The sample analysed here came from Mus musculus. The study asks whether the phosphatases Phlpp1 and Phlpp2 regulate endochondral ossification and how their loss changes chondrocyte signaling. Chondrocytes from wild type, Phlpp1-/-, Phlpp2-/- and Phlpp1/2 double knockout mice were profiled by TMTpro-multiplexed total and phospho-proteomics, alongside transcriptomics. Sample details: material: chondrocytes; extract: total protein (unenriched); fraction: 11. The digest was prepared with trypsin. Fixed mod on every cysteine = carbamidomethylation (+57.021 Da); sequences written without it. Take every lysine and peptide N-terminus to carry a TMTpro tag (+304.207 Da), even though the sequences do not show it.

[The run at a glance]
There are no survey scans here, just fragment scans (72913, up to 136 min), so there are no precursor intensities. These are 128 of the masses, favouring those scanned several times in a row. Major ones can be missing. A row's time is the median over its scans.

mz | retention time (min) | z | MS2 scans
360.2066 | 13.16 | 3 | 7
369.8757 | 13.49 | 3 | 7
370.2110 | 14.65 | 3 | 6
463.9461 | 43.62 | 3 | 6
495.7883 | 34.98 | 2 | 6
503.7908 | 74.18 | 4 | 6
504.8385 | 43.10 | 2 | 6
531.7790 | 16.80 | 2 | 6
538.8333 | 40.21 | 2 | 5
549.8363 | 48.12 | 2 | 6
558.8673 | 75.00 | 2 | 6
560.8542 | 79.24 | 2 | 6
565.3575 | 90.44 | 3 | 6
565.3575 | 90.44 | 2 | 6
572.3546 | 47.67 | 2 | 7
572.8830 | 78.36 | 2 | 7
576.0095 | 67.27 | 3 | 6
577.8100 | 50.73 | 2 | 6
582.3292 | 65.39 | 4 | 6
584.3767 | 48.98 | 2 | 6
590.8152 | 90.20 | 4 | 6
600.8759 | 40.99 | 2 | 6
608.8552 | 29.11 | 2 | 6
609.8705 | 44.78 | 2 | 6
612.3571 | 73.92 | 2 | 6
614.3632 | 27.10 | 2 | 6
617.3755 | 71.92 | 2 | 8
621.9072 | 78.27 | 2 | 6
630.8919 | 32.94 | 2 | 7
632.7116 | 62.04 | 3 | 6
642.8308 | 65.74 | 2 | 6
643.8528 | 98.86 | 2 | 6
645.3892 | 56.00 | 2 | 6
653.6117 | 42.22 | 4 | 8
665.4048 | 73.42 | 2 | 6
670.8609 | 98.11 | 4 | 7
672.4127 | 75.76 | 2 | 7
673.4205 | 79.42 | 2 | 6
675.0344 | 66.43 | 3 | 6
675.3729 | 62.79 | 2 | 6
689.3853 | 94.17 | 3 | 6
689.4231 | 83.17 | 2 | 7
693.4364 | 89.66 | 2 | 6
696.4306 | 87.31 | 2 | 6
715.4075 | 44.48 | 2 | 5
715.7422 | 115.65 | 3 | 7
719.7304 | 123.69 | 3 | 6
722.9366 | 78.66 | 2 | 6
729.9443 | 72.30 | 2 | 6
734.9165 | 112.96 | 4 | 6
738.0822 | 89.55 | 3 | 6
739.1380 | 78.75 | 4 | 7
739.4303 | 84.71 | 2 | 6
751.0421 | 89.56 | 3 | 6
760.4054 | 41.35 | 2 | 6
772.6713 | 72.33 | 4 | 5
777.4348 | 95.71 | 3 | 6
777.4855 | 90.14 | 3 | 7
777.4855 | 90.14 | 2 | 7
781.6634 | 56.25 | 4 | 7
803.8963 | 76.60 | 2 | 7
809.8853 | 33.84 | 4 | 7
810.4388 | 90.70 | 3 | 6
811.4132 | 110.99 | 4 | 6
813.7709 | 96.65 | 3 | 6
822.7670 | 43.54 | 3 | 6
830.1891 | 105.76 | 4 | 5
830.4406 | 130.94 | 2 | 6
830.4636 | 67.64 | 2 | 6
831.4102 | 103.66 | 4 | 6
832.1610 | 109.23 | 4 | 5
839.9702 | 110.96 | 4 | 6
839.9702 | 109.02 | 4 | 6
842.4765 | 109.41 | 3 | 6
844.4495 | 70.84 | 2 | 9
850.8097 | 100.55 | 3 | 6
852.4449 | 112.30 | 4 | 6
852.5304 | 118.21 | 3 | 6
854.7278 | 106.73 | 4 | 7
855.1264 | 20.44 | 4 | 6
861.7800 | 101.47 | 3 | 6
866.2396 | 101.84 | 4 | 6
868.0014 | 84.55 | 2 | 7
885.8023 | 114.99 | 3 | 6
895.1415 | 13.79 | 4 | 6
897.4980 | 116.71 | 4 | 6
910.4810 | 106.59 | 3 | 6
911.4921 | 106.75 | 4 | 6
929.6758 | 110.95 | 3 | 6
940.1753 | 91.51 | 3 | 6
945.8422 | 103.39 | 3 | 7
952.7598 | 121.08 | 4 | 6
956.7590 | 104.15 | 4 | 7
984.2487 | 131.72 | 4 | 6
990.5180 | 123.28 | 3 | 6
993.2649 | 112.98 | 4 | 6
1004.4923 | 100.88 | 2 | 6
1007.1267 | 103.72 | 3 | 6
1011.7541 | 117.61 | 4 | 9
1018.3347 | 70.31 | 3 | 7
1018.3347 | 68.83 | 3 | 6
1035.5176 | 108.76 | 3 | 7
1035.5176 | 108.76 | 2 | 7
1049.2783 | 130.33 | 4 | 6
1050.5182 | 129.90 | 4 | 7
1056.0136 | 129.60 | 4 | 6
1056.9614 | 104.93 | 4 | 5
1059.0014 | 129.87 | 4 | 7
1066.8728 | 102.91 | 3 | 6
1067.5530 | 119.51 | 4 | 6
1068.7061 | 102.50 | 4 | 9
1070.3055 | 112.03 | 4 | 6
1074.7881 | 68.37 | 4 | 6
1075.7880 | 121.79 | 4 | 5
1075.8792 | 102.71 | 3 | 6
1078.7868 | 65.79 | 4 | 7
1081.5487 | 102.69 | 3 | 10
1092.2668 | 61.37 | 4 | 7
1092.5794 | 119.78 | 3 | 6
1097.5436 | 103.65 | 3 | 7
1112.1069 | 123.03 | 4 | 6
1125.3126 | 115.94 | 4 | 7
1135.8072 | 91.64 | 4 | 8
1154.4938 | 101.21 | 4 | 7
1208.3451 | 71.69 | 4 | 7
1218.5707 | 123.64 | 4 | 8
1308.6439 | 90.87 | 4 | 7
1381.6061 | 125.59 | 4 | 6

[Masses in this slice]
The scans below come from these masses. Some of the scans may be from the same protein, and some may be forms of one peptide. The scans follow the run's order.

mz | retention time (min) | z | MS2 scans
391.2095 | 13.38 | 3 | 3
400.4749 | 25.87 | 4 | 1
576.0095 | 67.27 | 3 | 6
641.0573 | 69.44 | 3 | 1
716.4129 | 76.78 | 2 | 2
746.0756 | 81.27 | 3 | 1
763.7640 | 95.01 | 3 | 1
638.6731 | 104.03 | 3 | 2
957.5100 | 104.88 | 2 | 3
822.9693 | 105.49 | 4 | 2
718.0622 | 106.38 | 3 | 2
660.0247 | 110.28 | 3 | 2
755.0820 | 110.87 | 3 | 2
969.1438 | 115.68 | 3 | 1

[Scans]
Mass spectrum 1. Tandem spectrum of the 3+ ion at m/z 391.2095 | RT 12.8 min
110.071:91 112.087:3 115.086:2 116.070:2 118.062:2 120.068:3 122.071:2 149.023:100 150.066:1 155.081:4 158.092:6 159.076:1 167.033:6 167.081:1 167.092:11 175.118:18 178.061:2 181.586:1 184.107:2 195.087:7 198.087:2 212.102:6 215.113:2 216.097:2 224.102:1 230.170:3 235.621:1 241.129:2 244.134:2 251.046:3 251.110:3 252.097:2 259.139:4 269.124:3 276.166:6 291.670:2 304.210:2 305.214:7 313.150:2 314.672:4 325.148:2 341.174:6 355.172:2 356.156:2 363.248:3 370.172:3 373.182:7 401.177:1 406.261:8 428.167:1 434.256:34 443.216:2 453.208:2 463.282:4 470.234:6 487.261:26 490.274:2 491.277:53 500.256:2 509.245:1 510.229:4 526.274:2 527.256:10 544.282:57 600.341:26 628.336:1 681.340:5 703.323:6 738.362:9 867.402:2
Suggested sequence: EGHGPNTR - 0.99
Source protein: Ataxin-2 (Atxn2, O70305)
Interpreted peaks: y1 175.118, y2 276.166, y4 487.261, y4++ 244.134, y5 544.282, y6 681.340, y6++ 341.174, y7 738.362, b1 434.256, b2 491.277, b3 628.336, b3++ 314.672, y1-NH3 158.092, y2-NH3 259.139, y3-NH3 373.182, y4-NH3 470.234, y4-NH3++ 235.621, y5-H2O 526.274, y5-NH3 527.256, a1 406.261, a2 463.282, a3 600.341, int(GP) 155.081, int(GH-CO) 167.092, int(PN-CO) 184.107, int(GH) 195.087, int(NT-H2O) 198.087, int(PN) 212.102, int(NT) 216.097, int(GPN) 269.124, int(PNT) 313.150, int(GPNT) 370.172, Imm-H 110.071, Imm-R-NH3 112.087, tag ion 305.214

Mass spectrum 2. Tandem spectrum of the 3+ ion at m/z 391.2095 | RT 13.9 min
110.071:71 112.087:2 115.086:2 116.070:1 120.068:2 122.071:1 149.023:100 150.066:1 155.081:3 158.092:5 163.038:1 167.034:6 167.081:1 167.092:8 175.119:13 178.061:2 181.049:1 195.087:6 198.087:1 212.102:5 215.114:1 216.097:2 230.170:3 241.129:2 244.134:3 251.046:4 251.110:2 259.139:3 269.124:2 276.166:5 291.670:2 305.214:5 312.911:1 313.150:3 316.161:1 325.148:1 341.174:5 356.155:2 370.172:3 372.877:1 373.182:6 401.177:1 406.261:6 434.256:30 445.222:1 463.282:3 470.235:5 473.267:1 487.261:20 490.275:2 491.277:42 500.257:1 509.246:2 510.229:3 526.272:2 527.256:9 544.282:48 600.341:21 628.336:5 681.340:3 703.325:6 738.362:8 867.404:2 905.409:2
Same precursor as scan 1. Recurring here: scan 1's y1, y2, y4, y4++, y5, y6, y6++ and y7.
Suggested sequence: EGHGPNTR - 0.99
Source protein: Ataxin-2 (Atxn2, O70305)
Interpreted peaks: y1 175.119, y2 276.166, y4 487.261, y4++ 244.134, y5 544.282, y6 681.340, y6++ 341.174, y7 738.362, b1 434.256, b2 491.277, b3 628.336, y1-NH3 158.092, y2-NH3 259.139, y3-NH3 373.182, y4-NH3 470.235, y5-H2O 526.272, y5-NH3 527.256, b2-H2O 473.267, a1 406.261, a2 463.282, a3 600.341, int(GP) 155.081, int(GH-CO) 167.092, int(GH) 195.087, int(NT-H2O) 198.087, int(PN) 212.102, int(NT) 216.097, int(GPN) 269.124, int(PNT) 313.150, int(GPNT) 370.172, Imm-H 110.071, Imm-R-NH3 112.087, tag ion 305.214

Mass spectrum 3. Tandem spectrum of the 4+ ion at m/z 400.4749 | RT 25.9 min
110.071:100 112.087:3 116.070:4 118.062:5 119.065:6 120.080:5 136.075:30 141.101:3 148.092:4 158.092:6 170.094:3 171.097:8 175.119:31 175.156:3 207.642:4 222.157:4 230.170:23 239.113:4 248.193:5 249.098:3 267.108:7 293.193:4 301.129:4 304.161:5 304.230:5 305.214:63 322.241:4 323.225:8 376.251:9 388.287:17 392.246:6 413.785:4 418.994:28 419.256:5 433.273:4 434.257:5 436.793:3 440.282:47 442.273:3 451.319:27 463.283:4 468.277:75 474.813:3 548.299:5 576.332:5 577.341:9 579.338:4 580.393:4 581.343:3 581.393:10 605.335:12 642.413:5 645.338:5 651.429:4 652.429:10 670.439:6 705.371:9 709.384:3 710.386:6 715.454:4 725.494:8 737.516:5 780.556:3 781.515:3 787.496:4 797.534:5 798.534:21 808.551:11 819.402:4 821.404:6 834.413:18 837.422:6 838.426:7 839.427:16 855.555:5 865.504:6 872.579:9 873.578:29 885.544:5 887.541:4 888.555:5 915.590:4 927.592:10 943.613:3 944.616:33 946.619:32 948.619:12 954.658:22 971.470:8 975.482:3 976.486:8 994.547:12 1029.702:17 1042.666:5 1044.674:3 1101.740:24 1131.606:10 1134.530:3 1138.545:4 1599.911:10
Suggested sequence: YHEEKER - 0.98
Source protein: Splicing factor 3A subunit 3 (Sf3a3, Q9D554)
Interpreted peaks: y1 175.119, y2 304.161, y4 865.504, y5 994.547, y6 1131.606, b1 468.277, b2 605.335, y1-NH3 158.092, a1 440.282, a2 577.341, Imm-H 110.071, Imm-R-NH3 112.087, Imm-Y 136.075, tag ion 305.214

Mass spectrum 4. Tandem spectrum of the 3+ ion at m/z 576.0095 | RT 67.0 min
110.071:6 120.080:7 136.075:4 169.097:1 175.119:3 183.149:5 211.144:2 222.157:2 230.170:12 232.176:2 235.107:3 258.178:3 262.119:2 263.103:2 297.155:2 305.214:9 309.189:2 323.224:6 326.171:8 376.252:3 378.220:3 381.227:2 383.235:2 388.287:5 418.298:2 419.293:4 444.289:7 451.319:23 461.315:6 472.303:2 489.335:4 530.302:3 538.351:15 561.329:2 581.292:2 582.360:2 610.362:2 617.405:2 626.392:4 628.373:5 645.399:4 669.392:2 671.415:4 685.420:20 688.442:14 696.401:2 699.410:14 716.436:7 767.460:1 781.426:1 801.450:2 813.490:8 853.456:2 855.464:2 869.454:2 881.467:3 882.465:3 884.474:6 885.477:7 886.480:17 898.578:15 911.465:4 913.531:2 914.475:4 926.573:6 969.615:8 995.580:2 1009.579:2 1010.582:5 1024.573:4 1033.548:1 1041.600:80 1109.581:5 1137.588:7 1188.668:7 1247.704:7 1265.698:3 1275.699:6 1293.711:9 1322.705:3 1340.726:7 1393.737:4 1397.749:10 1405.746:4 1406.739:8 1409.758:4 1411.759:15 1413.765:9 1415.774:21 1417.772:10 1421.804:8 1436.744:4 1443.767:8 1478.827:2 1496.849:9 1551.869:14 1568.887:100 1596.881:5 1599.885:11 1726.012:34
Suggested sequence: RPSAPIDFSK - 0.99
Source protein: LRP chaperone MESD (Mesd, Q9ERE7)
Interpreted peaks: y1 451.319, y2 538.351, y3 685.420, y5 913.531, y6 1010.582, y9 1265.698, b1 461.315, b3 645.399, b4 716.436, b5 813.490, b6 926.573, b7 1041.600, b8 1188.668, b9 1275.699, y9-H2O 1247.704, b3-NH3 628.373, b4-NH3 699.410, b7-NH3 1024.573, a3 617.405, a4 688.442, a6 898.578, precursor 1726.012, int(PID) 326.171, int(PSAPID) 581.292, Imm-F 120.080, tag ion 305.214

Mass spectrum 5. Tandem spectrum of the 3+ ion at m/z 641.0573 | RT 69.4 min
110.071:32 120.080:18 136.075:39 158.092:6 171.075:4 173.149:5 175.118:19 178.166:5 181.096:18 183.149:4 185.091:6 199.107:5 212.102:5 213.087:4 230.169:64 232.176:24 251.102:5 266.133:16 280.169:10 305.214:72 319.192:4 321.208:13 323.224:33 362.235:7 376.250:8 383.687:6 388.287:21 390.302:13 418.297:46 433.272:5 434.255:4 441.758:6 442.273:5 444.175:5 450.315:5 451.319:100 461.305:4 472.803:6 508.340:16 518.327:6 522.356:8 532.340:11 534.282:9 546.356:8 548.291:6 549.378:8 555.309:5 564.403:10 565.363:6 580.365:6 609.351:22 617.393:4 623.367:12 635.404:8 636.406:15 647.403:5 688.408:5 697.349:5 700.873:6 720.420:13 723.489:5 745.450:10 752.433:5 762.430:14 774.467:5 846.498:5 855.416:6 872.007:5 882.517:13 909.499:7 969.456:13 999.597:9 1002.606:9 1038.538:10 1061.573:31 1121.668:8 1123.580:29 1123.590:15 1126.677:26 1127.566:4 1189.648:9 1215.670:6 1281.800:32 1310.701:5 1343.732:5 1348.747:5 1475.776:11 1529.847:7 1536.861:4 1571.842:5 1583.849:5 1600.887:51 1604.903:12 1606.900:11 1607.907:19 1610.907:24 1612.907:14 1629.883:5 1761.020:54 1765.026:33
Suggested sequence: IQTDFEKK - 0.99
Source protein: Splicing factor 3A subunit 3 (Sf3a3, Q9D554)
Interpreted peaks: y1 451.319, y4++ 580.365, y6++ 688.408, y7++ 752.433, b1 418.297, b2 546.356, b3 647.403, b4 762.430, b5 909.499, b6 1038.538, a1 390.302, Imm-F 120.080, tag ion 305.214

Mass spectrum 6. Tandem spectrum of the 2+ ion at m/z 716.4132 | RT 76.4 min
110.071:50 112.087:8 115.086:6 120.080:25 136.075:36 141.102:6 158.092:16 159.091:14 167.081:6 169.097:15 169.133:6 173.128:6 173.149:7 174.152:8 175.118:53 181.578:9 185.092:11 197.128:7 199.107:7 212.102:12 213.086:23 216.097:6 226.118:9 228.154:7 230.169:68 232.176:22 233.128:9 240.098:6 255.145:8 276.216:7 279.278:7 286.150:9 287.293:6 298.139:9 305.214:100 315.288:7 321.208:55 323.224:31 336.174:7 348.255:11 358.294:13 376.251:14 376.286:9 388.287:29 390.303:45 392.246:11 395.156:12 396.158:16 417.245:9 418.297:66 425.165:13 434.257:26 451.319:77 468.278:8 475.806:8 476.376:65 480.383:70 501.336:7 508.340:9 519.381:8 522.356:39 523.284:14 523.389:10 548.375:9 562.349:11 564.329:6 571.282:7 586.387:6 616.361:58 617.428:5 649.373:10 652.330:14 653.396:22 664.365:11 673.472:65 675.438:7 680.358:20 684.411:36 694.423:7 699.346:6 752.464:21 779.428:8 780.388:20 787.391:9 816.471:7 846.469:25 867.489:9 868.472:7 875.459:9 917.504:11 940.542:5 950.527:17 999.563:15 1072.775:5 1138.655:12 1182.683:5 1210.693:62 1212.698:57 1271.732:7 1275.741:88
Suggested sequence: LM[Oxidation]DVMAK - 0.99
Source protein: Splicing factor 3A subunit 3 (Sf3a3, Q9D554)
Interpreted peaks: y1 451.319, y2 522.356, y3 653.396, y4 752.464, y5 867.489, b1 418.297, b3 680.358, b4 779.428, y6-CH4SO 950.527, b2-CH4SO 501.336, b3-CH4SO 616.361, b5-CH4SO 846.469, b6-CH4SO 917.504, a1 390.303, precursor-CH4SO++ 684.411, tag ion 305.214

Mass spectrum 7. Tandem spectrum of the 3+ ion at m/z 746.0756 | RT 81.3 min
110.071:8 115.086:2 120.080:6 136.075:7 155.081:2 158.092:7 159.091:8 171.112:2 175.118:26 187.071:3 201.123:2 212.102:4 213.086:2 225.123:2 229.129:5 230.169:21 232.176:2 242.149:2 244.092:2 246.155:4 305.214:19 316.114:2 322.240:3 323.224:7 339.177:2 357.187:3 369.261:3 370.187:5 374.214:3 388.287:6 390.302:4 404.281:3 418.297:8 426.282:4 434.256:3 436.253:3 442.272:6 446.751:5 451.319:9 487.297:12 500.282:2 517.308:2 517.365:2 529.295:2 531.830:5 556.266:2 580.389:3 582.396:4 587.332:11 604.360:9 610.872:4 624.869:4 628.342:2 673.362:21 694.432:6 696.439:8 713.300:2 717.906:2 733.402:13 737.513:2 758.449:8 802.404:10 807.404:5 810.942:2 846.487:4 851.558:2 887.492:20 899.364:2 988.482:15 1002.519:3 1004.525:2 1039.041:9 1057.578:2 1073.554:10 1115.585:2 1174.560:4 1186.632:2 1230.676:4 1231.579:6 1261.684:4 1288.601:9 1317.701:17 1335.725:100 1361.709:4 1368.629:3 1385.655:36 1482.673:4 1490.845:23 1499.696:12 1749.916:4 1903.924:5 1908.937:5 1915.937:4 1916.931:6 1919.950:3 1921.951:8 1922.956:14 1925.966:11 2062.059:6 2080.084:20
Suggested sequence: KNPGGWWEGELQAR - 0.99
Source protein: Intersectin-1 (Itsn1, Q9Z0R4)
Interpreted peaks: y1 175.118, y2 246.155, y3 374.214, y4 487.297, y6 673.362, y7 802.404, y8 988.482, y9 1174.560, y10 1231.579, y11 1288.601, y12 1385.655, y13 1499.696, b1 737.513, b1++ 369.261, b2 851.558, b2++ 426.282, b5++ 531.830, b6++ 624.869, b7++ 717.906, b9++ 810.942, b10 1749.916, y1-NH3 158.092, y2-NH3 229.129, y3-NH3 357.187, y12-NH3 1368.629, y13-NH3 1482.673, int(PGG) 212.102, int(EGE) 316.114, int(PGGWWE) 713.300, Imm-W 159.091, tag ion 305.214

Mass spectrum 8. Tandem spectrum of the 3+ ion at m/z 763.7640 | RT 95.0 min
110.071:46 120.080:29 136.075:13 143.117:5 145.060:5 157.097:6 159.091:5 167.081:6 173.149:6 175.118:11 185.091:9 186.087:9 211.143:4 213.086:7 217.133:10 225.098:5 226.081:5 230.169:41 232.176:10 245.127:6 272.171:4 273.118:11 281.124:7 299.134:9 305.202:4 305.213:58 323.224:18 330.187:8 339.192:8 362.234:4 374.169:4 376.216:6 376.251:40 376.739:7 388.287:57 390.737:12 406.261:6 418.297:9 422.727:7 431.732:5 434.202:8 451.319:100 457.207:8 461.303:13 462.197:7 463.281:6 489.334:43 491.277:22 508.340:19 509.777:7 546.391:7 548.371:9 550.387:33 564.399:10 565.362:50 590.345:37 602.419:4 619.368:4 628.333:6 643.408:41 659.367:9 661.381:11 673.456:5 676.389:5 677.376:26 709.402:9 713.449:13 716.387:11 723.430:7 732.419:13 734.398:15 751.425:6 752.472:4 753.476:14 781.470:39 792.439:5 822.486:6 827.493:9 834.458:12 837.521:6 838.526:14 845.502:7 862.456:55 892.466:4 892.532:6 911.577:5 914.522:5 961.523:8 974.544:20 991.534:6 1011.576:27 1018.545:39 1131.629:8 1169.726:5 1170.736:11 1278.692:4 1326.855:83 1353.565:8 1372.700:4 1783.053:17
Suggested sequence: GEVSGQVGLFPSNYVK - 0.99
Source protein: Intersectin-1 (Itsn1, Q9Z0R4)
Interpreted peaks: y1 451.319, y2 550.387, y3 713.449, y4 827.493, y5 914.522, y6 1011.576, b1 362.234, b2 491.277, b3 590.345, b4 677.376, b5 734.398, b6 862.456, b7 961.523, b8 1018.545, b9 1131.629, b10 1278.692, b4-H2O 659.367, b5-H2O 716.387, a2 463.281, a6 834.458, int(SGQ) 273.118, int(PSN-H2O) 281.124, int(PSN) 299.134, int(PSNY) 462.197, Imm-F 120.080, Imm-Y 136.075, tag ion 305.213

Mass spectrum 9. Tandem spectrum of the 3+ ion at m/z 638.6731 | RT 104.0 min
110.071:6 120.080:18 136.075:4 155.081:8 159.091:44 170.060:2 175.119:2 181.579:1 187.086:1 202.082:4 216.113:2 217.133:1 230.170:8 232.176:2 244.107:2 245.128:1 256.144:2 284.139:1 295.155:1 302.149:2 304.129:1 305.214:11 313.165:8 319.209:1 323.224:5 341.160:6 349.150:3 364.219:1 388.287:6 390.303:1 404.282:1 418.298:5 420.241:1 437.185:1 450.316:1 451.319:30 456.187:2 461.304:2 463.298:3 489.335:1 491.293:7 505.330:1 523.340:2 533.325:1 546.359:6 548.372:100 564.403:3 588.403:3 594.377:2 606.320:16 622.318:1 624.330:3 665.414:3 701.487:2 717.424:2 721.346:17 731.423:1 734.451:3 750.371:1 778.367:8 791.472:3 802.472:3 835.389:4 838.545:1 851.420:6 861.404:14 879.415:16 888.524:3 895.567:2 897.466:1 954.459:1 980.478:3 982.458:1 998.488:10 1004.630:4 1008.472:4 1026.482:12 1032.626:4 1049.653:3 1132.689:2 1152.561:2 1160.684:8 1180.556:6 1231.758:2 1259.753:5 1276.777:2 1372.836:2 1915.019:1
Suggested sequence: WDN[Deamidated]GTFPGWPK - 0.99
Source protein: Splicing factor 3A subunit 3 (Sf3a3, Q9D554)
Interpreted peaks: y1 451.319, y2 548.372, y3 734.451, y4 791.472, y5 888.524, b1 491.293, b2 606.320, b3 721.346, b4 778.367, b5 879.415, b6 1026.482, b8 1180.556, y3-NH3 717.424, b5-H2O 861.404, b6-H2O 1008.472, a1 463.298, a4 750.371, a5 851.420, a6 998.488, a8 1152.561, int(PG) 155.081, int(GW-CO) 216.113, int(FP-CO) 217.133, int(GW) 244.107, int(FP) 245.128, int(WP-CO) 256.144, int(WP) 284.139, int(FPG) 302.149, int(PGW) 341.160, Imm-F 120.080, Imm-W 159.091, tag ion 305.214

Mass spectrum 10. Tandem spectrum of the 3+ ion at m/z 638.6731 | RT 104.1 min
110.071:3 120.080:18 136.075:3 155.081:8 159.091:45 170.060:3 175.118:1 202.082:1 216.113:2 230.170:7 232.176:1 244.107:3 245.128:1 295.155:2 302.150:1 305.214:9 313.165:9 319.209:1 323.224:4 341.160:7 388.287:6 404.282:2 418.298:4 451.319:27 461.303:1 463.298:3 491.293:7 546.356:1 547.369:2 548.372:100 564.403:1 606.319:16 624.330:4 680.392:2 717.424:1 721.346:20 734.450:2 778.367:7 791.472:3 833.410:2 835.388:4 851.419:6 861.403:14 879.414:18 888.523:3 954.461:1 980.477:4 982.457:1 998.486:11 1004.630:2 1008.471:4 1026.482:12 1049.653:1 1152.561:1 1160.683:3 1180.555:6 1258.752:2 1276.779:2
The same precursor as scan 9 and at about the same time. Recurring here: that scan's b5, b6, b8, y1, y2, y3, y4 and y5.
Suggested sequence: WDN[Deamidated]GTFPGWPK - 0.99
Source protein: Splicing factor 3A subunit 3 (Sf3a3, Q9D554)
Interpreted peaks: y1 451.319, y2 548.372, y3 734.450, y4 791.472, y5 888.523, b1 491.293, b2 606.319, b3 721.346, b4 778.367, b5 879.414, b6 1026.482, b8 1180.555, y3-NH3 717.424, b5-H2O 861.403, b6-H2O 1008.471, a1 463.298, a5 851.419, a6 998.486, a8 1152.561, int(PG) 155.081, int(GW-CO) 216.113, int(GW) 244.107, int(FP) 245.128, int(FPG) 302.150, int(PGW) 341.160, Imm-F 120.080, Imm-W 159.091, tag ion 305.214

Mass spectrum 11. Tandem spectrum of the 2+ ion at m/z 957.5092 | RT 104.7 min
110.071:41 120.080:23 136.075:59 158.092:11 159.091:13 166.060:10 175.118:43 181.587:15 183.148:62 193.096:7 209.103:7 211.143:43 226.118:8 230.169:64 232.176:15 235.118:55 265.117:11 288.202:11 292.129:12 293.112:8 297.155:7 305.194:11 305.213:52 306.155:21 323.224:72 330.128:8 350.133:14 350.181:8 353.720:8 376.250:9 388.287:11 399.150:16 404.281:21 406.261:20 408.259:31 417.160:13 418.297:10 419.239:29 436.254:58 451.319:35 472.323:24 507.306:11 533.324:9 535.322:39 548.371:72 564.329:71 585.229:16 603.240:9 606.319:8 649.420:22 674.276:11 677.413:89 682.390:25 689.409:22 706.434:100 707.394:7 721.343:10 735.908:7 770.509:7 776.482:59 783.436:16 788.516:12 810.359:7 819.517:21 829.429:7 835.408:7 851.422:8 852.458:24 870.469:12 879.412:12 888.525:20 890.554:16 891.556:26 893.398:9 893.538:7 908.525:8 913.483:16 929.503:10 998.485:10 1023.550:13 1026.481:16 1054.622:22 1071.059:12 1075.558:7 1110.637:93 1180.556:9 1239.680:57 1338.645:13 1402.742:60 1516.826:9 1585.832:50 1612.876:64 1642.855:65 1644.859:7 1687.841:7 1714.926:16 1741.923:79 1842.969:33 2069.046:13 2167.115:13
The same neutral mass as scan 9, in a different charge state. Shared peaks include that scan's b2, b3, b5, b6, b8, y1, y2 and y5.
Suggested sequence: WDN[Deamidated]GTFPGWPK - 0.65
Source protein: Splicing factor 3A subunit 3 (Sf3a3, Q9D554), if the peptide is right
Interpreted peaks: y1 451.319, y2 548.371, y5 888.525, b2 606.319, b3 721.343, b5 879.412, b6 1026.481, b8 1180.556, y5-NH3++ 436.254, a5 851.422, a6 998.485, Imm-F 120.080, Imm-W 159.091, tag ion 305.213

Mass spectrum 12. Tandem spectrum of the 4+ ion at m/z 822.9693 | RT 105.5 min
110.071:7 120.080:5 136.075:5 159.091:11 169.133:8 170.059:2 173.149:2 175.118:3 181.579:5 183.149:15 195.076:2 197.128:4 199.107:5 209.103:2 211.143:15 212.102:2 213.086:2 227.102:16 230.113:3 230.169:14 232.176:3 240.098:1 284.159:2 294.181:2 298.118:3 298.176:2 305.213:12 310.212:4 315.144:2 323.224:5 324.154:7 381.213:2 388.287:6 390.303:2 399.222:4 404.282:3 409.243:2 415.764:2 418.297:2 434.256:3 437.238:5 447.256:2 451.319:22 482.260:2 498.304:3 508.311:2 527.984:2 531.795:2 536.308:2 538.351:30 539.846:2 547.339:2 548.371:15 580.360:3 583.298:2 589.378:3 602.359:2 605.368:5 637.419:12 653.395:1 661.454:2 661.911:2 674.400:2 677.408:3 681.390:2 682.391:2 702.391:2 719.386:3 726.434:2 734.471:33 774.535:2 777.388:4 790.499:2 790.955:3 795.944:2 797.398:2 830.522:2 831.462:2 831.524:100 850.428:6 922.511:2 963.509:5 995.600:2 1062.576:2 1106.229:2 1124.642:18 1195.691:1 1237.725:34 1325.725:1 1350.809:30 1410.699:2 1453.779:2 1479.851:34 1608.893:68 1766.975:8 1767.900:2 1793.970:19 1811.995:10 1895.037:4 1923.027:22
Suggested sequence: EKEELIEEWQPEPLVPPVSK - 0.99
Source protein: Serine palmitoyltransferase 1 (Sptlc1, O35704)
Interpreted peaks: y1 451.319, y2 538.351, y3 637.419, y4 734.471, y5 831.524, b1 434.256, b3 995.600, b3++ 498.304, b4 1124.642, b5 1237.725, b6 1350.809, b7 1479.851, b8 1608.893, b10 1923.027, y3-H2O++ 310.212, b8-H2O++ 795.944, a10 1895.037, int(VP-CO) 169.133, int(PL-CO) 183.149, int(VP) 197.128, int(PE-CO) 199.107, int(PL) 211.143, int(PE) 227.102, int(PVS) 284.159, int(VPP) 294.181, int(WQ) 315.144, int(PEP) 324.154, int(PPVS) 381.213, int(PEPL) 437.238, int(PEPLV) 536.308, Imm-W 159.091, tag ion 305.213

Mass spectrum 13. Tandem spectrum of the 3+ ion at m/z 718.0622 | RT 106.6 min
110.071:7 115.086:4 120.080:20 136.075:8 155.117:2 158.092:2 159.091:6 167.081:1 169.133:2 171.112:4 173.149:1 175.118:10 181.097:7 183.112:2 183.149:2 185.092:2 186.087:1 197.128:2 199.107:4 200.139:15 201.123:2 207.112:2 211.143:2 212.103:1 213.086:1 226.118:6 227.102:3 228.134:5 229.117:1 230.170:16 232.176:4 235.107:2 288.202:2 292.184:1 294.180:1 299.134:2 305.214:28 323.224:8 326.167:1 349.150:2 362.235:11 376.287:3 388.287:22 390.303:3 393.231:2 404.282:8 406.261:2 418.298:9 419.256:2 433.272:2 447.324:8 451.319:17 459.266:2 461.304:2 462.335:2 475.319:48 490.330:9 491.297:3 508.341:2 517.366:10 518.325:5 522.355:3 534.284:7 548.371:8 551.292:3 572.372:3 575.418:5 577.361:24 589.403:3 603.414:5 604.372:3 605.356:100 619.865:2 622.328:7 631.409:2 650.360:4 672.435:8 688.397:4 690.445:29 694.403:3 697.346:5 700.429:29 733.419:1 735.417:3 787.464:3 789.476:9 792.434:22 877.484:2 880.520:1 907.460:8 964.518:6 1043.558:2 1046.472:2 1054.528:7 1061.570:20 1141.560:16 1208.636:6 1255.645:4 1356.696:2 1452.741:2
Suggested sequence: GLPQPTISFDGIYANVR - 0.99
Source protein: Ataxin-2 (Atxn2, O70305)
Interpreted peaks: y1 175.118, y4 459.266, y5 622.328, y6 735.417, y7 792.434, y8 907.460, y9 1054.528, y10 1141.560, y13 1452.741, b1 362.235, b2 475.319, b3 572.372, b4 700.429, y1-NH3 158.092, b6-H2O 880.520, a2 447.324, a4 672.435, int(YAN) 349.150, Imm-F 120.080, Imm-Y 136.075, tag ion 305.214

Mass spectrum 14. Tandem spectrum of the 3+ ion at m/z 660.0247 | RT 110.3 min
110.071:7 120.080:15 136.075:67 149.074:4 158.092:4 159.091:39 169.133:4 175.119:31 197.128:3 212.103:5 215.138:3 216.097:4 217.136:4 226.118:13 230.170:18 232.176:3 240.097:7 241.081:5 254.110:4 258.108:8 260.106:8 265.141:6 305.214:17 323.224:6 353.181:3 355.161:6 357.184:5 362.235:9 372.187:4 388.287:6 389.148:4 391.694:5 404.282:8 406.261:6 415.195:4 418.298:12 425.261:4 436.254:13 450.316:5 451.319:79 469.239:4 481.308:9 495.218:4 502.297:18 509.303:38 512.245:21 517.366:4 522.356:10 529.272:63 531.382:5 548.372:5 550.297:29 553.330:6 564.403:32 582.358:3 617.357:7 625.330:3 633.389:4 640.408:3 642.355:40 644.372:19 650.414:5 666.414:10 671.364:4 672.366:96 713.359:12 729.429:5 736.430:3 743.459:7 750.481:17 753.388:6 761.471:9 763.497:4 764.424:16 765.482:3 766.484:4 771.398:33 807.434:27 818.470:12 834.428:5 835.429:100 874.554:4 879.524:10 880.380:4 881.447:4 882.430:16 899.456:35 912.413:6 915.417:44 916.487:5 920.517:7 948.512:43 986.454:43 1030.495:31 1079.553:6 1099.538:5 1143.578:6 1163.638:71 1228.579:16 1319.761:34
Suggested sequence: MNYSDAIEWLK - 0.99
Source protein: Asparagine--tRNA ligase, cytoplasmic (Nars1, Q8BP47)
Interpreted peaks: y1 451.319, y2 564.403, y3 750.481, y4 879.524, b1 436.254, b2 550.297, b3 713.359, b5 915.417, b6 986.454, b7 1099.538, b8 1228.579, Imm-Y 136.075, Imm-W 159.091, tag ion 305.214
Likely interfering peptide: GFYYLMQELPQER, charge 3, m/z 660.01; its peaks: y1 175.119, b2 509.303, y4 529.272, y5 642.355, b3 672.366, y6 771.398, b4 835.429, y7 899.456, b5 948.512, y8 1030.495, b6 1079.553, y9 1143.578

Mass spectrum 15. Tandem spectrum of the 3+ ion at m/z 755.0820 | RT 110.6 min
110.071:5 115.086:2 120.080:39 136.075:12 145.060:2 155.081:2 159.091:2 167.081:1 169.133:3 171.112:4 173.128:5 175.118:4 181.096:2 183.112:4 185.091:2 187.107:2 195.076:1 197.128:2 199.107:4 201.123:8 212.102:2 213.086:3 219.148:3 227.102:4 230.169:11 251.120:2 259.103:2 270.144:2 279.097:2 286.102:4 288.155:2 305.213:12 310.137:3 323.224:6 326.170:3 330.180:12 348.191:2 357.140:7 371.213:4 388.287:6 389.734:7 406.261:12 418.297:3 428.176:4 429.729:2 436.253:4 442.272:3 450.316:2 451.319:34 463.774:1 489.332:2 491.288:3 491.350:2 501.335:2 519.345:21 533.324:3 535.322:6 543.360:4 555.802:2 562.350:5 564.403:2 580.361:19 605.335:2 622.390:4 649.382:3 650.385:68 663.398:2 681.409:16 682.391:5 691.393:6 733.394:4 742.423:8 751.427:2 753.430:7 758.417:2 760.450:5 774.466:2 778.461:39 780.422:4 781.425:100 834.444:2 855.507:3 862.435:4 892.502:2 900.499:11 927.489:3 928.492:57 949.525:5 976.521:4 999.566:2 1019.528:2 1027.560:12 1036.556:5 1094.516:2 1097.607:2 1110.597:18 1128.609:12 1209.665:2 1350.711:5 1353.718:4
Suggested sequence: TLMMFVTVSGNPTEK - 0.99
Source protein: LRP chaperone MESD (Mesd, Q9ERE7)
Interpreted peaks: y1 451.319, y2 580.361, y3 681.409, y4 778.461, y4++ 389.734, y5 892.502, y6 949.525, y7 1036.556, b1 406.261, b2 519.345, b3 650.385, b4 781.425, b5 928.492, b6 1027.560, b7 1128.609, y2-H2O 562.350, y3-H2O 663.398, y4-H2O 760.450, y7-NH3 1019.528, y11-NH3++ 733.394, b2-H2O 501.335, b7-H2O 1110.597, b8-H2O 1209.665, b10-H2O 1353.718, a2 491.350, a3 622.390, a4 753.430, a5 900.499, a6 999.566, int(SG) 145.060, int(PT-CO) 171.112, int(VT-CO) 173.128, int(PT-H2O) 181.096, int(VT-H2O) 183.112, int(VS) 187.107, int(PT) 199.107, int(VT) 201.123, int(NP) 212.102, int(SGN) 259.103, int(TVS-H2O) 270.144, int(TVS) 288.155, int(FVT-H2O) 330.180, int(FVT) 348.191, Imm-F 120.080, tag ion 305.213

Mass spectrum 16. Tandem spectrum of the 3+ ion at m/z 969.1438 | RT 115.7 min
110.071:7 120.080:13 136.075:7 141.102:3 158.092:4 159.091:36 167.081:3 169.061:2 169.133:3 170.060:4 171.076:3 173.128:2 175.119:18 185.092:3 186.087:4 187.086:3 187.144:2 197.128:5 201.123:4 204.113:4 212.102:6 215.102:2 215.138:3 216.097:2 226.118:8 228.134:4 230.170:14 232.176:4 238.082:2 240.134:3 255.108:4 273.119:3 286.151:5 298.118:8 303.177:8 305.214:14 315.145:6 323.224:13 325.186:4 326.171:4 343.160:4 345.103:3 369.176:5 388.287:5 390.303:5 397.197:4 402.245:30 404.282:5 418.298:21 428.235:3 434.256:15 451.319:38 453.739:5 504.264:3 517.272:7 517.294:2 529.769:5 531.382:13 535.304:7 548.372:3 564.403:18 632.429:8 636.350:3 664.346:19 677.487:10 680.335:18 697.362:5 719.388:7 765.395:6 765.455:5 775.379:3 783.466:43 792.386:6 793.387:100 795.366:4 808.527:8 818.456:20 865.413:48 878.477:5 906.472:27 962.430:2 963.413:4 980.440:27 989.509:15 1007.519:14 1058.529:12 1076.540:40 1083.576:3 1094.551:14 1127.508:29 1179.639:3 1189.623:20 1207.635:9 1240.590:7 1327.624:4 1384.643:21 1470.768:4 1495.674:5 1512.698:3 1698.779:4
Suggested sequence: ETEEITSLWQGSLFN[Deamidated]ANYDVQR - 0.80 / ETEEITSLWQGSLFNAN[Deamidated]YDVQR - 0.20
Source protein: LRP chaperone MESD (Mesd, Q9ERE7)
Interpreted peaks under the best match: y1 175.119, y2 303.177, y3 402.245, y4 517.272, y5 680.335, y7 865.413, y8 980.440, y9 1127.508, y10 1240.590, y11 1327.624, y12 1384.643, y13 1512.698, y14 1698.779, b1 434.256, b2 535.304, b3 664.346, b4 793.387, b5 906.472, b6 1007.519, b7 1094.551, b8 1207.635, y1-NH3 158.092, y2-NH3 286.151, y8-H2O 962.430, y8-NH3 963.413, y13-NH3 1495.674, b2-H2O 517.294, b4-H2O 775.379, b6-H2O 989.509, b7-H2O 1076.540, b8-H2O 1189.623, a3 636.350, a4 765.395, a5 878.477, a8 1179.639, int(SL-CO) 173.128, int(QG) 186.087, int(IT-CO) 187.144, int(IT-H2O) 197.128, int(SL) 201.123, int(DV) 215.102, int(IT) 215.138, int(VQ) 228.134, int(QGS-H2O) 255.108, int(QGS) 273.119, int(WQ) 315.145, int(DVQ) 343.160, Imm-F 120.080, Imm-Y 136.075, Imm-W 159.091, tag ion 305.214

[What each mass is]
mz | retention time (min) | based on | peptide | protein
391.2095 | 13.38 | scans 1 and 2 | EGHGPNTR | Atxn2
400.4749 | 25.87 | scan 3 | YHEEKER | Sf3a3
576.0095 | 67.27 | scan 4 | RPSAPIDFSK | Mesd
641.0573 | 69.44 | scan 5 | IQTDFEKK | Sf3a3
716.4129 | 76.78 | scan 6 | LM[Oxidation]DVMAK | Sf3a3
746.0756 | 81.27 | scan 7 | KNPGGWWEGELQAR | Itsn1
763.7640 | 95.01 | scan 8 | GEVSGQVGLFPSNYVK | Itsn1
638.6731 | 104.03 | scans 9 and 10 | WDN[Deamidated]GTFPGWPK | Sf3a3
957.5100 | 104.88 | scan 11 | WDN[Deamidated]GTFPGWPK (uncertain) | Sf3a3, if the peptide is right
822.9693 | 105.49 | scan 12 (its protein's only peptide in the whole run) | EKEELIEEWQPEPLVPPVSK | Sptlc1 (rests on one peptide)
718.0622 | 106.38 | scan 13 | GLPQPTISFDGIYANVR | Atxn2
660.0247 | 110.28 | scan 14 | MNYSDAIEWLK | Nars1
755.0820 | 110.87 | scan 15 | TLMMFVTVSGNPTEK | Mesd
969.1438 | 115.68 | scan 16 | ETEEITSLWQGSLFN[Deamidated]ANYDVQR (site uncertain) | Mesd

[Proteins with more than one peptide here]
- Scans 1, 2 and 13: 2 peptides of Ataxin-2 (Atxn2, O70305). These scans cover residues 221-237 and 451-458 of its 1285 residues.
- Scans 3, 5, 6, 9 and 10: 4 peptides of Splicing factor 3A subunit 3 (Sf3a3, Q9D554). These scans cover residues 11-24 and 213-231 of its 501 residues. Scan 11 may belong here too.
- Scans 4, 15 and 16: 3 peptides of LRP chaperone MESD (Mesd, Q9ERE7). These scans cover residues 77-86 and 104-140 of its 224 residues.
- Scans 7 and 8: 2 peptides of Intersectin-1 (Itsn1, Q9Z0R4). These scans cover residues 1099-1112 and 1188-1203 of its 1714 residues.